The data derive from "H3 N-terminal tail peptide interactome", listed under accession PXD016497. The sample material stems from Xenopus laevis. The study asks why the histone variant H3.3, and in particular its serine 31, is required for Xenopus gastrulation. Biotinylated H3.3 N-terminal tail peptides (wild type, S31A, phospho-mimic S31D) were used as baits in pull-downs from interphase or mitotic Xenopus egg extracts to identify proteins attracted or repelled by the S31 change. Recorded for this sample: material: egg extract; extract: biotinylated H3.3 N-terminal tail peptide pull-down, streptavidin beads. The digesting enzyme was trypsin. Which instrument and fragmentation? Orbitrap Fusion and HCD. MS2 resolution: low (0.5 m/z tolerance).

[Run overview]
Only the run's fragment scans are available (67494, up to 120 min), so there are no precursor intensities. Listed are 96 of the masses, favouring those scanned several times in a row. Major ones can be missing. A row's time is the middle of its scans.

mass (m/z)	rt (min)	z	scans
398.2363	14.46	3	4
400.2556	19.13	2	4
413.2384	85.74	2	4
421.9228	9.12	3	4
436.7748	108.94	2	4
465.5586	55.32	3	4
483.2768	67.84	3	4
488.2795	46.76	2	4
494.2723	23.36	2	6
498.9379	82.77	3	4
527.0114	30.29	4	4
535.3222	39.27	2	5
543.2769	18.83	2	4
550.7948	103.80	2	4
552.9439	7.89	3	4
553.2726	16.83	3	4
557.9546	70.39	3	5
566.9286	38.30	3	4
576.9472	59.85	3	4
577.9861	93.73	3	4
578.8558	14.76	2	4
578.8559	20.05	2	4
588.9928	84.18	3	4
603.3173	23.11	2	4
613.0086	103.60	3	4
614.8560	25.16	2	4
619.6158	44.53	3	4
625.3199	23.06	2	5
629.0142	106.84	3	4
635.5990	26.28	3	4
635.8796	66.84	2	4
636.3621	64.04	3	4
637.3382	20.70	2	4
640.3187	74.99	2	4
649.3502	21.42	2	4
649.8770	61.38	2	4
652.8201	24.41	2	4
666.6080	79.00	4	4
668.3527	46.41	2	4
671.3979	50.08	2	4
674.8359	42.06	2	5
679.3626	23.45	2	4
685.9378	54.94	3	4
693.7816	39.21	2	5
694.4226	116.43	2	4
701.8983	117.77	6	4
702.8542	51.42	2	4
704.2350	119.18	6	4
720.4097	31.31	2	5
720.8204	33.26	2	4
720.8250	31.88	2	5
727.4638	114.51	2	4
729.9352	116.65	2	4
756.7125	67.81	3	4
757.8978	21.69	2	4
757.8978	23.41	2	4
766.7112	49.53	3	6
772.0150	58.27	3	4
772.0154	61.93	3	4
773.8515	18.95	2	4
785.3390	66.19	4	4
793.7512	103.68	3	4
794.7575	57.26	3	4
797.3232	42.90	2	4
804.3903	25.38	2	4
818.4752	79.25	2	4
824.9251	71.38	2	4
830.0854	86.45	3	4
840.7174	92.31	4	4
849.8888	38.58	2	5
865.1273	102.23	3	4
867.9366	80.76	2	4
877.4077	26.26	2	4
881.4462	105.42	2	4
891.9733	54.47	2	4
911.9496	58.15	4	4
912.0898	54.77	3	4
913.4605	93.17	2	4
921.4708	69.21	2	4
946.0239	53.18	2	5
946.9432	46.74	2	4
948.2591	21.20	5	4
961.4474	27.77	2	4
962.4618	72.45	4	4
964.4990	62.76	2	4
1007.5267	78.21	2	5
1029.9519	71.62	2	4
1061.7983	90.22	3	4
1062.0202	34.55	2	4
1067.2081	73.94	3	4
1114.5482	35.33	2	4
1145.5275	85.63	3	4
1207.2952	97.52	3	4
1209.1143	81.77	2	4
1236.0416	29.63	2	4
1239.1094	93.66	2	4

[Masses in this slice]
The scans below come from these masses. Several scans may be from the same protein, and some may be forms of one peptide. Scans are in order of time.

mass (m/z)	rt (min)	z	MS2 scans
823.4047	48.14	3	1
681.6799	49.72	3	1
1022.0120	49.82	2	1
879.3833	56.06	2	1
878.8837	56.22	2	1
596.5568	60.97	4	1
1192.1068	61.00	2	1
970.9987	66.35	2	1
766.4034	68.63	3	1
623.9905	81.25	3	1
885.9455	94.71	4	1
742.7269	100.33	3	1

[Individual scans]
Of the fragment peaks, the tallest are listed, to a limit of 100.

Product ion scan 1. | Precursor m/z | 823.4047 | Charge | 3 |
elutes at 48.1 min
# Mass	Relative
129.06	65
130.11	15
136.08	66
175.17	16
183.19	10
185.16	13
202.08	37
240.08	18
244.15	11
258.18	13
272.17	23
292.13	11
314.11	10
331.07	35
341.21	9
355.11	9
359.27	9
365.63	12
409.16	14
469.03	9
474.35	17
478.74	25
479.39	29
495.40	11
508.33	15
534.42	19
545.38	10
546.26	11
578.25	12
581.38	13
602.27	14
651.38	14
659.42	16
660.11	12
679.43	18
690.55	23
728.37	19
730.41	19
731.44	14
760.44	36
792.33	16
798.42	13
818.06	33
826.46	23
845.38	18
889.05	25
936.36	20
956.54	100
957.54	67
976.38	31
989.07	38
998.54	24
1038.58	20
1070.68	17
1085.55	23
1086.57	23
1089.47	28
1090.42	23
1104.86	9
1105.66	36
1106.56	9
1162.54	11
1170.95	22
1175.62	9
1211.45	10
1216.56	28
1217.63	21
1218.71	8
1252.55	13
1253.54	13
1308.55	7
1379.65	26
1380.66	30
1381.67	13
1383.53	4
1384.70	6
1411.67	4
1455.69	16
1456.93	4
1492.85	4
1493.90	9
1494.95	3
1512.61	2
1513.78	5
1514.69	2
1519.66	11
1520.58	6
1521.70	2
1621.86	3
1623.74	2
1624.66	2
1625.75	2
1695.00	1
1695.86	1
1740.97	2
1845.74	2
Candidate sequences:
1. KMVDNGEAMIYMEPEKQVISR (firm)
Fragment annotation: 175.17 is y1, 474.35 is y4, 602.27 is y5, 730.41 is y6, 956.54 is y8, 478.74 is y8(2+), 1085.55 is y9, 1216.56 is y10, 1379.65 is y11, 690.55 is y11(2+), 1492.85 is y12, 1623.74 is y13, 1695.00 is y14, 1104.86 is y19(2+), 1170.95 is y20(2+), 359.27 is b3, 845.38 is b8, 976.38 is b9, 1089.47 is b10, 545.38 is b10(2+), 1252.55 is b11, 1383.53 is b12, 1512.61 is b13, 244.15 is y2-18, 341.21 is b3-18, 1038.58 is b18-18(2+), 331.07 is a3, 989.07 is b17-18(2+) or y17-18(2+), 136.08 is immonium Y, 957.54 is y8 iso1, 1090.42 is b10 iso1, 1217.63 is y10 iso1, 1624.66 is y13 iso1, 1695.86 is y14 iso1

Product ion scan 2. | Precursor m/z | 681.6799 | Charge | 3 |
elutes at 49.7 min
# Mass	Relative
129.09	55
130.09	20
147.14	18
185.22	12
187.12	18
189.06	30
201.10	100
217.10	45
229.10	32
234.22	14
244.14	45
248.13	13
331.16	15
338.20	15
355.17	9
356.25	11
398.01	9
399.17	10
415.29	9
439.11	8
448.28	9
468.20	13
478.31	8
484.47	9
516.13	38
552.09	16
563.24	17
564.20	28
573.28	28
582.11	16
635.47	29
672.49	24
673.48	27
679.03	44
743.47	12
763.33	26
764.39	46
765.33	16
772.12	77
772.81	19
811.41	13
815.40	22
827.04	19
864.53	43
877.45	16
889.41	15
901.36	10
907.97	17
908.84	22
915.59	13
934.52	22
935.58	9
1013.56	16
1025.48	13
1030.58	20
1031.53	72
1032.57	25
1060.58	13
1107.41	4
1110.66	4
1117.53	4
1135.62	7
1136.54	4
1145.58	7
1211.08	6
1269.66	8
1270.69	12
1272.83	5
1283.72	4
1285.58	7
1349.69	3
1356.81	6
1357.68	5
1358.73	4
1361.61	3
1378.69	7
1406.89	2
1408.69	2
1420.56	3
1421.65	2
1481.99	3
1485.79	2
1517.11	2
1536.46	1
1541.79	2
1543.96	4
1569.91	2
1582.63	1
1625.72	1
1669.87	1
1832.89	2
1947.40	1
Candidate sequences:
1. DLSGQGESPLGIRPEQMTK (firm)
Fragment annotation: 147.14 is y1, 248.13 is y2, 889.41 is y7, 1269.66 is y11, 635.47 is y11(2+), 1356.81 is y12, 679.03 is y12(2+), 1485.79 is y13, 743.47 is y13(2+), 772.12 is y14(2+), 864.53 is y16(2+), 907.97 is y17(2+), 229.10 is b2, 187.12 is b4(2+), 129.09 is y1-18, 827.04 is y15-18(2+), 355.17 is b4-18, 201.10 is a2, 1357.68 is y12 iso1

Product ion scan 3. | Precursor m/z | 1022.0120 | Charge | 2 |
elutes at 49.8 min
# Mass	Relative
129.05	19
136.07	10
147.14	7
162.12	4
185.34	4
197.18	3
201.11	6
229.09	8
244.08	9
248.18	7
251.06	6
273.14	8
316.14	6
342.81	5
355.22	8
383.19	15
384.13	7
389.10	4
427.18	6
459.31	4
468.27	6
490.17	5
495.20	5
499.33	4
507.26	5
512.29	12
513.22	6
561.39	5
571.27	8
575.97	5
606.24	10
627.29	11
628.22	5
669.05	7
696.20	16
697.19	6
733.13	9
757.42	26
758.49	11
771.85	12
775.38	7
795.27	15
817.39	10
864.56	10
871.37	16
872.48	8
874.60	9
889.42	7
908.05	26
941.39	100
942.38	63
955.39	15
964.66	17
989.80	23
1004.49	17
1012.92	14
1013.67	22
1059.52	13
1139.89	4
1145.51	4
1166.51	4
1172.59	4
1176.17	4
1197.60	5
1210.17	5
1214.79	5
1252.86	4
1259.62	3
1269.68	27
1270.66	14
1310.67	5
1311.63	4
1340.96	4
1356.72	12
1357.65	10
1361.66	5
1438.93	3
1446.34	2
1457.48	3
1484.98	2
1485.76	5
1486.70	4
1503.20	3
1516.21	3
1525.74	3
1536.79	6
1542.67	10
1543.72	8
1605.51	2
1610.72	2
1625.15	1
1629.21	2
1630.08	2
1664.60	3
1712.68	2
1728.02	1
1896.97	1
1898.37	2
Same neutral mass as scan 2, at another charge and at about the same time. Recurring here: scan 2's y2, y7, y11, y12, y13, y14(2+), y16(2+) and y17(2+).
Candidate sequences:
1. DLSGQGESPLGIRPEQMTK (firm)
Fragment annotation: 147.14 is y1, 248.18 is y2, 507.26 is y4, 889.42 is y7, 1059.52 is y9, 1172.59 is y10, 1269.68 is y11, 1356.72 is y12, 1485.76 is y13, 1542.67 is y14, 771.85 is y14(2+), 864.56 is y16(2+), 908.05 is y17(2+), 964.66 is y18(2+), 229.09 is b2, 316.14 is b3, 871.37 is b9, 1310.67 is b13, 1536.79 is b15, 1896.97 is b18, 129.05 is y1-18, 490.17 is y4-17, 1525.74 is y14-17, 355.22 is b4-18, 757.42 is b8-17, 201.11 is a2, 1012.92 is precursor-18(2+), 758.49 is b8-17 iso1, 1270.66 is y11 iso1, 1311.63 is b13 iso1, 1357.65 is y12 iso1, 1486.70 is y13 iso1, 1543.72 is y14 iso1

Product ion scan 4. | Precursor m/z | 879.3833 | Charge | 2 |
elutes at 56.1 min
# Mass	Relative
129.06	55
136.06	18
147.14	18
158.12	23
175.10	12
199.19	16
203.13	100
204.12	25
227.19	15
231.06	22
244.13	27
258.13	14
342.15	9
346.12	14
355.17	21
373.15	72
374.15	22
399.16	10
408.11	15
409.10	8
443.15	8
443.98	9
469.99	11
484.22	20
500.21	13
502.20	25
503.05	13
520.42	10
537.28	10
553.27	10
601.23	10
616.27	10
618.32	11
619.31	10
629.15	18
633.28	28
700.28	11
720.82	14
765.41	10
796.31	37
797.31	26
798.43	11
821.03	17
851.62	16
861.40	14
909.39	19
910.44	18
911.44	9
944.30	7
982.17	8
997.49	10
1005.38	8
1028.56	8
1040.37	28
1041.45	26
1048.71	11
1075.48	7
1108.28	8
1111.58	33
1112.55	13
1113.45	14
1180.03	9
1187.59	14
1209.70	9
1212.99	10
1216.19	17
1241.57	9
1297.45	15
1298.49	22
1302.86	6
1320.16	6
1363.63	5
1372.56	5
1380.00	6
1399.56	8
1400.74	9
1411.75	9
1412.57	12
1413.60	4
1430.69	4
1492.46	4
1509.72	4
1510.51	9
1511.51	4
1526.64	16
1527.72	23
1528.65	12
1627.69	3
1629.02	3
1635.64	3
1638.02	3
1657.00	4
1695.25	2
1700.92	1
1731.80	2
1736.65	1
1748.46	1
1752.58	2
Candidate sequences:
1. MVDNGEAMIYMEPEK picked at isotope +1 (good)
2. MVDN[+0.9840]GEAMIYMEPEK (speculative)
Either deamidation, or the instrument picked a heavier isotope.
Fragment annotation (first sequence): 147.14 is y1, 373.15 is y3, 502.20 is y4, 633.28 is y5, 796.31 is y6, 909.39 is y7, 1040.37 is y8, 1111.58 is y9, 1297.45 is y11, 1526.64 is y13, 231.06 is b2, 346.12 is b3, 129.06 is y1-18, 258.13 is y2-18, 355.17 is y3-18, 484.22 is y4-18, 616.27 is y5-17, 1509.72 is y13-17, 443.15 is b4-17, 500.21 is b5-17, 629.15 is b6-17, 700.28 is b7-17, 944.30 is b9-17, 203.13 is a2, 136.06 is immonium Y, 374.15 is y3 iso1, 1112.55 is y9 iso1

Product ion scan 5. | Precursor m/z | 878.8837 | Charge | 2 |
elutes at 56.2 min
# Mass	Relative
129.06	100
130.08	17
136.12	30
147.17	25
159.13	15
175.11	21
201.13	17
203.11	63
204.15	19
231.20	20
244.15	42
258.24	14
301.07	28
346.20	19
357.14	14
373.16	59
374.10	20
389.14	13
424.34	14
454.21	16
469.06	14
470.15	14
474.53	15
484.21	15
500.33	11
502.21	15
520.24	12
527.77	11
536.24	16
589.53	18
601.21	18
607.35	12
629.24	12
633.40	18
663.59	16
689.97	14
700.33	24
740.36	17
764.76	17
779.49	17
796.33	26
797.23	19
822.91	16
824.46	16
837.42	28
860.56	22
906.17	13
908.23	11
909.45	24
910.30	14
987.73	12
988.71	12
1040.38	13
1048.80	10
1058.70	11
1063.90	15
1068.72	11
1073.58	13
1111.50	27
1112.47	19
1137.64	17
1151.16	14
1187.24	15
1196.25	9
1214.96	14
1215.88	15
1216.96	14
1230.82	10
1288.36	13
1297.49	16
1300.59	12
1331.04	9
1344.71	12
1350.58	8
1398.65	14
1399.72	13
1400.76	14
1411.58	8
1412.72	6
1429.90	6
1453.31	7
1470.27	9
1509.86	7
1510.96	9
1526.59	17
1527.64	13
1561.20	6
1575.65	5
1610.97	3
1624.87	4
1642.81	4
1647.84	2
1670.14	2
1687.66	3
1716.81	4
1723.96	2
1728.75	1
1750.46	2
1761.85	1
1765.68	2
Candidate sequences:
1. MVDNGEAMIYMEPEK (firm)
Fragment annotation: 147.17 is y1, 373.16 is y3, 502.21 is y4, 633.40 is y5, 796.33 is y6, 909.45 is y7, 1040.38 is y8, 1111.50 is y9, 1297.49 is y11, 1411.58 is y12, 1526.59 is y13, 231.20 is b2, 346.20 is b3, 1610.97 is b14, 129.06 is y1-18, 258.24 is y2-18, 484.21 is y4-18, 500.33 is b5-17, 629.24 is b6-17, 700.33 is b7-17, 203.11 is a2, 136.12 is immonium Y, 374.10 is y3 iso1, 910.30 is y7 iso1, 1112.47 is y9 iso1, 1412.72 is y12 iso1, 1527.64 is y13 iso1

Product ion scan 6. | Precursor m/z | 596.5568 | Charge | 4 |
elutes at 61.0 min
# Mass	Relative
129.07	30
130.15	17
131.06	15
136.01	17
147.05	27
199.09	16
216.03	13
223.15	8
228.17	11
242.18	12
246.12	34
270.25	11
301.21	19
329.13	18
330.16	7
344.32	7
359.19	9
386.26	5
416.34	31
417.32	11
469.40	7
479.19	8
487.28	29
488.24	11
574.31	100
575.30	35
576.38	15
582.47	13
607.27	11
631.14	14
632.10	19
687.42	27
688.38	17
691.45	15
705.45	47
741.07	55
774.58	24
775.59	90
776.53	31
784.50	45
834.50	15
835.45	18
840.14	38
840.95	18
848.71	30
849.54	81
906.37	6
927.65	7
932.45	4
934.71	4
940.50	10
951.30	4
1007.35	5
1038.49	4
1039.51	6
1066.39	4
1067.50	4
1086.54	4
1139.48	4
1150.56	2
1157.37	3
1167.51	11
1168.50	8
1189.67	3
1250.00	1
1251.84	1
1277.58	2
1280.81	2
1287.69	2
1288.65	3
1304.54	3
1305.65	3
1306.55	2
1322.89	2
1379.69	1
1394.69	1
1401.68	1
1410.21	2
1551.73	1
Candidate sequences:
1. SGTFHTFNDRVFASEISAGIVK (firm)
Fragment annotation: 147.05 is y1, 359.19 is y3, 416.34 is y4, 487.28 is y5, 574.31 is y6, 687.42 is y7, 344.32 is y7(2+), 927.65 is y17(2+), 631.14 is b6, 1007.35 is b9, 582.47 is b10(2+), 632.10 is b11(2+), 705.45 is b12(2+), 741.07 is b13(2+), 784.50 is b14(2+), 848.71 is b15(2+), 129.07 is y1-18, 228.17 is y2-18, 469.40 is y5-18, 1139.48 is y21-18(2+), 775.59 is b14-18(2+), 840.14 is b15-18(2+), 246.12 is y2 or b3, 417.32 is y4 iso1, 488.24 is y5 iso1, 575.30 is y6 iso1

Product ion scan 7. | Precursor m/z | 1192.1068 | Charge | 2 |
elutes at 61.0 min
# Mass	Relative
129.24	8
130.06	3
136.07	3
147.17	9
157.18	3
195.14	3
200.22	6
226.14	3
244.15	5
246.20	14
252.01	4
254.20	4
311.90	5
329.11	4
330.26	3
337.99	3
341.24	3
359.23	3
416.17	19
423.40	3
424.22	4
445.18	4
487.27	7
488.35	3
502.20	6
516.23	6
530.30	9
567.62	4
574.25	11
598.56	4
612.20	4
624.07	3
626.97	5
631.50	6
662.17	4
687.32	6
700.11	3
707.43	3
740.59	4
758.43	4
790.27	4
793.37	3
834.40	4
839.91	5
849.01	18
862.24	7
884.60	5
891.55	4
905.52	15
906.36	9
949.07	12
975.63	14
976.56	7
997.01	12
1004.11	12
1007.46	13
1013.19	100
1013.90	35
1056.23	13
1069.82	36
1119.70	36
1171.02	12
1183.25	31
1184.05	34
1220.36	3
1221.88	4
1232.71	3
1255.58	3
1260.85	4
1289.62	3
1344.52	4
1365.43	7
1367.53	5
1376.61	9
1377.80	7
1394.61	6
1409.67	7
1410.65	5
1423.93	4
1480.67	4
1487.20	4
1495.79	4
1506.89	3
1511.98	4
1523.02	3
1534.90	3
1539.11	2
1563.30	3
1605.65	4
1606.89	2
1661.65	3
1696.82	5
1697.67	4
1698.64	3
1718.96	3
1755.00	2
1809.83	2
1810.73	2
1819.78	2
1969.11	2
The same neutral mass as scan 6, in a different charge state and at about the same time. Recurring here: scan 6's b9, b15(2+), y1, y3, y4, y5, y6 and y7.
Candidate sequences:
1. SGTFHTFNDRVFASEISAGIVK (firm)
Fragment annotation: 147.17 is y1, 359.23 is y3, 416.17 is y4, 487.27 is y5, 574.25 is y6, 687.32 is y7, 1376.61 is y13, 530.30 is b5, 631.50 is b6, 1007.46 is b9, 1409.67 is b12, 1480.67 is b13, 1696.82 is b15, 849.01 is b15(2+), 1809.83 is b16, 905.52 is b16(2+), 949.07 is b17(2+), 1013.19 is b19(2+), 129.24 is y1-18, 341.24 is y3-18, 975.63 is b18-18(2+), 1004.11 is b19-18(2+), 502.20 is a5, 246.20 is y2 or b3, 1069.82 is y19(2+) or b20(2+), 1183.25 is precursor-18(2+), 1184.05 is precursor-17(2+), 488.35 is y5 iso1, 1377.80 is y13 iso1, 1410.65 is b12 iso1, 1697.67 is b15 iso1, 1810.73 is b16 iso1

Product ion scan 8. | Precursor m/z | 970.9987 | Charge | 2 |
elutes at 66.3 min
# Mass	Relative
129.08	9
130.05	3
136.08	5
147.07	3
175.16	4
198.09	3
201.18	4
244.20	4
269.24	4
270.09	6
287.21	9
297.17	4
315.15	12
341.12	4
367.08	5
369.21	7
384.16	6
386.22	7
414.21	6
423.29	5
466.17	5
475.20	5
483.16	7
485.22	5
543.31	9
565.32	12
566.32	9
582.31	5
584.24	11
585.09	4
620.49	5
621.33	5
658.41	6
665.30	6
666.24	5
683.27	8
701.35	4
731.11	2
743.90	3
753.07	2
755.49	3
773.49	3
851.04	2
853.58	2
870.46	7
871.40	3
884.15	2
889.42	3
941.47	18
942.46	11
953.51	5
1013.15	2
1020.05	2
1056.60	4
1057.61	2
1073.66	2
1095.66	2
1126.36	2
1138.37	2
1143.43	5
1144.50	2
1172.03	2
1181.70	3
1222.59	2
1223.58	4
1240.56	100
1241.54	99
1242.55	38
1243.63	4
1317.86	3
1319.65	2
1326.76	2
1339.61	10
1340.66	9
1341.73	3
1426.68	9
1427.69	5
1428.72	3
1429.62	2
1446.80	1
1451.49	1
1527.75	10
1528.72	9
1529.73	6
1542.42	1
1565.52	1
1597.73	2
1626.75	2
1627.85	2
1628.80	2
Candidate sequences:
1. GTGVVTSVPSDAPDDIAALR (firm)
Fragment annotation: 175.16 is y1, 543.31 is y5, 658.41 is y6, 773.49 is y7, 870.46 is y8, 941.47 is y9, 1056.60 is y10, 1240.56 is y12, 1339.61 is y13, 1426.68 is y14, 1527.75 is y15, 315.15 is b4, 414.21 is b5, 701.35 is b8, 270.09 is y2-18, 341.12 is y3-18, 1222.59 is y12-18, 1223.58 is y12-17, 198.09 is b3-18, 297.17 is b4-18, 584.24 is b7-18, 683.27 is b8-18, 287.21 is a4, 386.22 is a5, 585.09 is b7-18 iso1, 871.40 is y8 iso1, 942.46 is y9 iso1, 1057.61 is y10 iso1, 1241.54 is y12 iso1, 1340.66 is y13 iso1, 1427.69 is y14 iso1, 1528.72 is y15 iso1

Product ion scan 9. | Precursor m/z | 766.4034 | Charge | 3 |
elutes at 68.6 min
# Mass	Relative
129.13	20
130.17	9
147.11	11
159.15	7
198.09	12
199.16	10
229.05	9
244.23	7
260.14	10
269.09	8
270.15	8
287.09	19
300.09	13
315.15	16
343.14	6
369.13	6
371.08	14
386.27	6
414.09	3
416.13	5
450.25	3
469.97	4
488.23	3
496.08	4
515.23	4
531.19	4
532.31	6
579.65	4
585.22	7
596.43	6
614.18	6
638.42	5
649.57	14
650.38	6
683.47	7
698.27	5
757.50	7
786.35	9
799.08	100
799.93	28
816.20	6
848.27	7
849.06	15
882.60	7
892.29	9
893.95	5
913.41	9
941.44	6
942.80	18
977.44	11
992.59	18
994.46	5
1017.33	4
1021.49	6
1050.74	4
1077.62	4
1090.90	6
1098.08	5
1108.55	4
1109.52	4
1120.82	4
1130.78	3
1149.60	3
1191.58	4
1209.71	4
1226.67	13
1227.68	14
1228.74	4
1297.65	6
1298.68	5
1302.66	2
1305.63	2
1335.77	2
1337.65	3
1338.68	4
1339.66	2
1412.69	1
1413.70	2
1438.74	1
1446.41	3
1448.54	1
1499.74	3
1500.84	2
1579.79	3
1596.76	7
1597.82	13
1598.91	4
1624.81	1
Relative to scan 8, this peptide measures about 356.21 Da heavier. Shared peaks include that scan's b4 and b5. Shifted by that mass: that scan's y1 to 531.19 (y4 here), y8 to 1226.67 (y11 here), y9 to 1297.65 (y12 here), y10 to 1412.69 (y13 here), y12 to 1596.76 (y15 here).
Candidate sequences:
1. GTGVVTSVPSDAPDDIAALRDLK (firm)
Fragment annotation: 147.11 is y1, 260.14 is y2, 531.19 is y4, 786.35 is y7, 450.25 is y8(2+), 1226.67 is y11, 1297.65 is y12, 649.57 is y12(2+), 1412.69 is y13, 1499.74 is y14, 1596.76 is y15, 799.08 is y15(2+), 892.29 is y17(2+), 942.80 is y18(2+), 1120.82 is y22(2+), 159.15 is b2, 315.15 is b4, 414.09 is b5, 515.23 is b6, 129.13 is y1-18, 882.60 is y8-17, 1579.79 is y15-17, 198.09 is b3-18, 287.09 is a4, 386.27 is a5, 1298.68 is y12 iso1, 1500.84 is y14 iso1

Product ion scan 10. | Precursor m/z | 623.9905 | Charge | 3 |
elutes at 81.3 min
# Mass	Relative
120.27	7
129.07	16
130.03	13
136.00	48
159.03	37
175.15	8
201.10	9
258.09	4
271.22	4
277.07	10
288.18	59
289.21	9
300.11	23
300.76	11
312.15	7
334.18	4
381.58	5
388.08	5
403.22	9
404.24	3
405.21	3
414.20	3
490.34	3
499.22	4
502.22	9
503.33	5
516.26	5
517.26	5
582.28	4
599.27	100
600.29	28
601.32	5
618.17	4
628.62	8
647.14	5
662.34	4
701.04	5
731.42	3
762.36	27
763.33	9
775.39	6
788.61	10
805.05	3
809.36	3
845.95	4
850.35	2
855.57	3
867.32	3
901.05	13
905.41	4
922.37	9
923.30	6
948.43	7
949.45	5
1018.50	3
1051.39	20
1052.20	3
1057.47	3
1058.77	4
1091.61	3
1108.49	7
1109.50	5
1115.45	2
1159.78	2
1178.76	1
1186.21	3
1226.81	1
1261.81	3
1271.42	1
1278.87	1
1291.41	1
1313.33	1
Candidate sequences:
1. LKQEFEFWYPVDLR (firm)
Fragment annotation: 175.15 is y1, 288.18 is y2, 403.22 is y3, 502.22 is y4, 599.27 is y5, 300.11 is y5(2+), 762.36 is y6, 948.43 is y7, 499.22 is b4, 775.39 is b6, 922.37 is b7, 1108.49 is b8, 271.22 is y2-17, 582.28 is y5-17, 905.41 is b7-17, 136.00 is immonium Y, 159.03 is immonium W, 404.24 is y3 iso1, 600.29 is y5 iso1, 763.33 is y6 iso1, 923.30 is b7 iso1, 949.45 is y7 iso1, 1109.50 is b8 iso1

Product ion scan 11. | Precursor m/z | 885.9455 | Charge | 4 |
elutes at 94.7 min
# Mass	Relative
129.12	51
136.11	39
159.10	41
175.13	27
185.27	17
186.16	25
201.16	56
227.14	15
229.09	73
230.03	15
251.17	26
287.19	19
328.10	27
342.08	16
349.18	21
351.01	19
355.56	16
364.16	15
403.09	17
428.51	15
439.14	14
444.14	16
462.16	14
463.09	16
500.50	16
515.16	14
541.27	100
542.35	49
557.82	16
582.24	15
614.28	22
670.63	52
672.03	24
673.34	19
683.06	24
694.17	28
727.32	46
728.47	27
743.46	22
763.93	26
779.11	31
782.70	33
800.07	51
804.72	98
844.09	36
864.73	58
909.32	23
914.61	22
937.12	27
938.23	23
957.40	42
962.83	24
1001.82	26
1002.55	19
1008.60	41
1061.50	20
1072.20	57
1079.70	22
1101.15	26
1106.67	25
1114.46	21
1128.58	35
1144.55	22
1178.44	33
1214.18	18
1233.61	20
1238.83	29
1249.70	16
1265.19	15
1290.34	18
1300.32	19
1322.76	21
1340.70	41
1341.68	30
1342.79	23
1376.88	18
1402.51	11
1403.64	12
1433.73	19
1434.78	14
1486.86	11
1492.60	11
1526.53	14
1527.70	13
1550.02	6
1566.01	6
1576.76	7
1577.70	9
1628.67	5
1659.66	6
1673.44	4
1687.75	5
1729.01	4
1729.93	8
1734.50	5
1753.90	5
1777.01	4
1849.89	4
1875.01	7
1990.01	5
Candidate sequences:
1. DLVPNHLSYFLYNHVAMWPEDSGKWPVAVR (firm)
Fragment annotation: 175.13 is y1, 444.14 is y4, 541.27 is y5, 727.32 is y6, 364.16 is y6(2+), 500.50 is y9(2+), 1114.46 is y10, 557.82 is y10(2+), 1340.70 is y12, 763.93 is y13(2+), 864.73 is y15(2+), 914.61 is y16(2+), 1178.44 is y20(2+), 1376.88 is y23(2+), 1001.82 is y25(3+), 1072.20 is y27(3+), 229.09 is b2, 328.10 is b3, 439.14 is b8(2+), 1576.76 is b13, 1101.15 is b18(2+), 1214.18 is b20(2+), 201.16 is a2, 136.11 is immonium Y, 159.10 is immonium W, 728.47 is y6 iso1, 1341.68 is y12 iso1

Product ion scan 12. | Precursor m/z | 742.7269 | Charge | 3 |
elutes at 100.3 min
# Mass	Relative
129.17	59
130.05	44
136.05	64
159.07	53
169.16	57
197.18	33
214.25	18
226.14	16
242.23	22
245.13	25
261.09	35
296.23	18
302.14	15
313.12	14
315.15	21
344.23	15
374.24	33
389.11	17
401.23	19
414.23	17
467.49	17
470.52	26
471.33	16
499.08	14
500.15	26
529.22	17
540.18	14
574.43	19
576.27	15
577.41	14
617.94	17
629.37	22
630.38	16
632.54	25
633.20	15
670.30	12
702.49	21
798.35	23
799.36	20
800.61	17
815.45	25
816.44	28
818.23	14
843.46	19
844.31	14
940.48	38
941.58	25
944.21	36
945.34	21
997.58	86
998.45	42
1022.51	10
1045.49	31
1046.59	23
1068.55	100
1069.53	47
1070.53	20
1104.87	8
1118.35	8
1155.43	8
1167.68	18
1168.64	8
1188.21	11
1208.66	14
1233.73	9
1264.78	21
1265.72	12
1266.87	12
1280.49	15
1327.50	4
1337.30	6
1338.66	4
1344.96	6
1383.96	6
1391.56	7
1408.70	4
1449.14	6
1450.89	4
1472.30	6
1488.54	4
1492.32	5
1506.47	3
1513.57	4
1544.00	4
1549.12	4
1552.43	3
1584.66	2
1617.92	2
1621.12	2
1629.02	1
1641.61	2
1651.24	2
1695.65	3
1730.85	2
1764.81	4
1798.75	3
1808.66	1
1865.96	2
Candidate sequences:
1. TGSLMQASWPVAGPVDEVLIR (firm)
Fragment annotation: 401.23 is y3, 629.37 is y5, 315.15 is y5(2+), 843.46 is y7, 940.48 is y8, 997.58 is y9, 1068.55 is y10, 1167.68 is y11, 1264.78 is y12, 633.20 is y12(2+), 1450.89 is y13, 941.58 is y8 iso1, 998.45 is y9 iso1, 1069.53 is y10 iso1, 1168.64 is y11 iso1, 1265.72 is y12 iso1

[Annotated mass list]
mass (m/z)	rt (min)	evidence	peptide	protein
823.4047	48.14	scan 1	KMVDNGEAMIYMEPEKQVISR	lars1.L
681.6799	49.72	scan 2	DLSGQGESPLGIRPEQMTK	lars1.L
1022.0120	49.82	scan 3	DLSGQGESPLGIRPEQMTK	lars1.L
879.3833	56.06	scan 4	MVDNGEAMIYMEPEK picked at isotope +1	lars1.L
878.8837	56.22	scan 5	MVDNGEAMIYMEPEK	lars1.L
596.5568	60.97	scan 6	SGTFHTFNDRVFASEISAGIVK	lars1.L
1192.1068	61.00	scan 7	SGTFHTFNDRVFASEISAGIVK	lars1.L
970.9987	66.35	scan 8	GTGVVTSVPSDAPDDIAALR	lars1.L
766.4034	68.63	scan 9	GTGVVTSVPSDAPDDIAALRDLK	lars1.L
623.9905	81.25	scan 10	LKQEFEFWYPVDLR	lars1.L
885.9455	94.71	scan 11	DLVPNHLSYFLYNHVAMWPEDSGKWPVAVR	lars1.L
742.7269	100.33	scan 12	TGSLMQASWPVAGPVDEVLIR	lars1.L

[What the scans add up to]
- Scans 1, 2, 3, 4, 5, 6, 7, 8, 9, 10, 11 and 12: 9 peptides of Leucine--tRNA ligase, cytoplasmic (lars1.L, Q6AX83). These scans cover residues 387-409, 499-519, 616-634, 660-673, 678-707, 788-809 and 879-899 of its 1178 residues.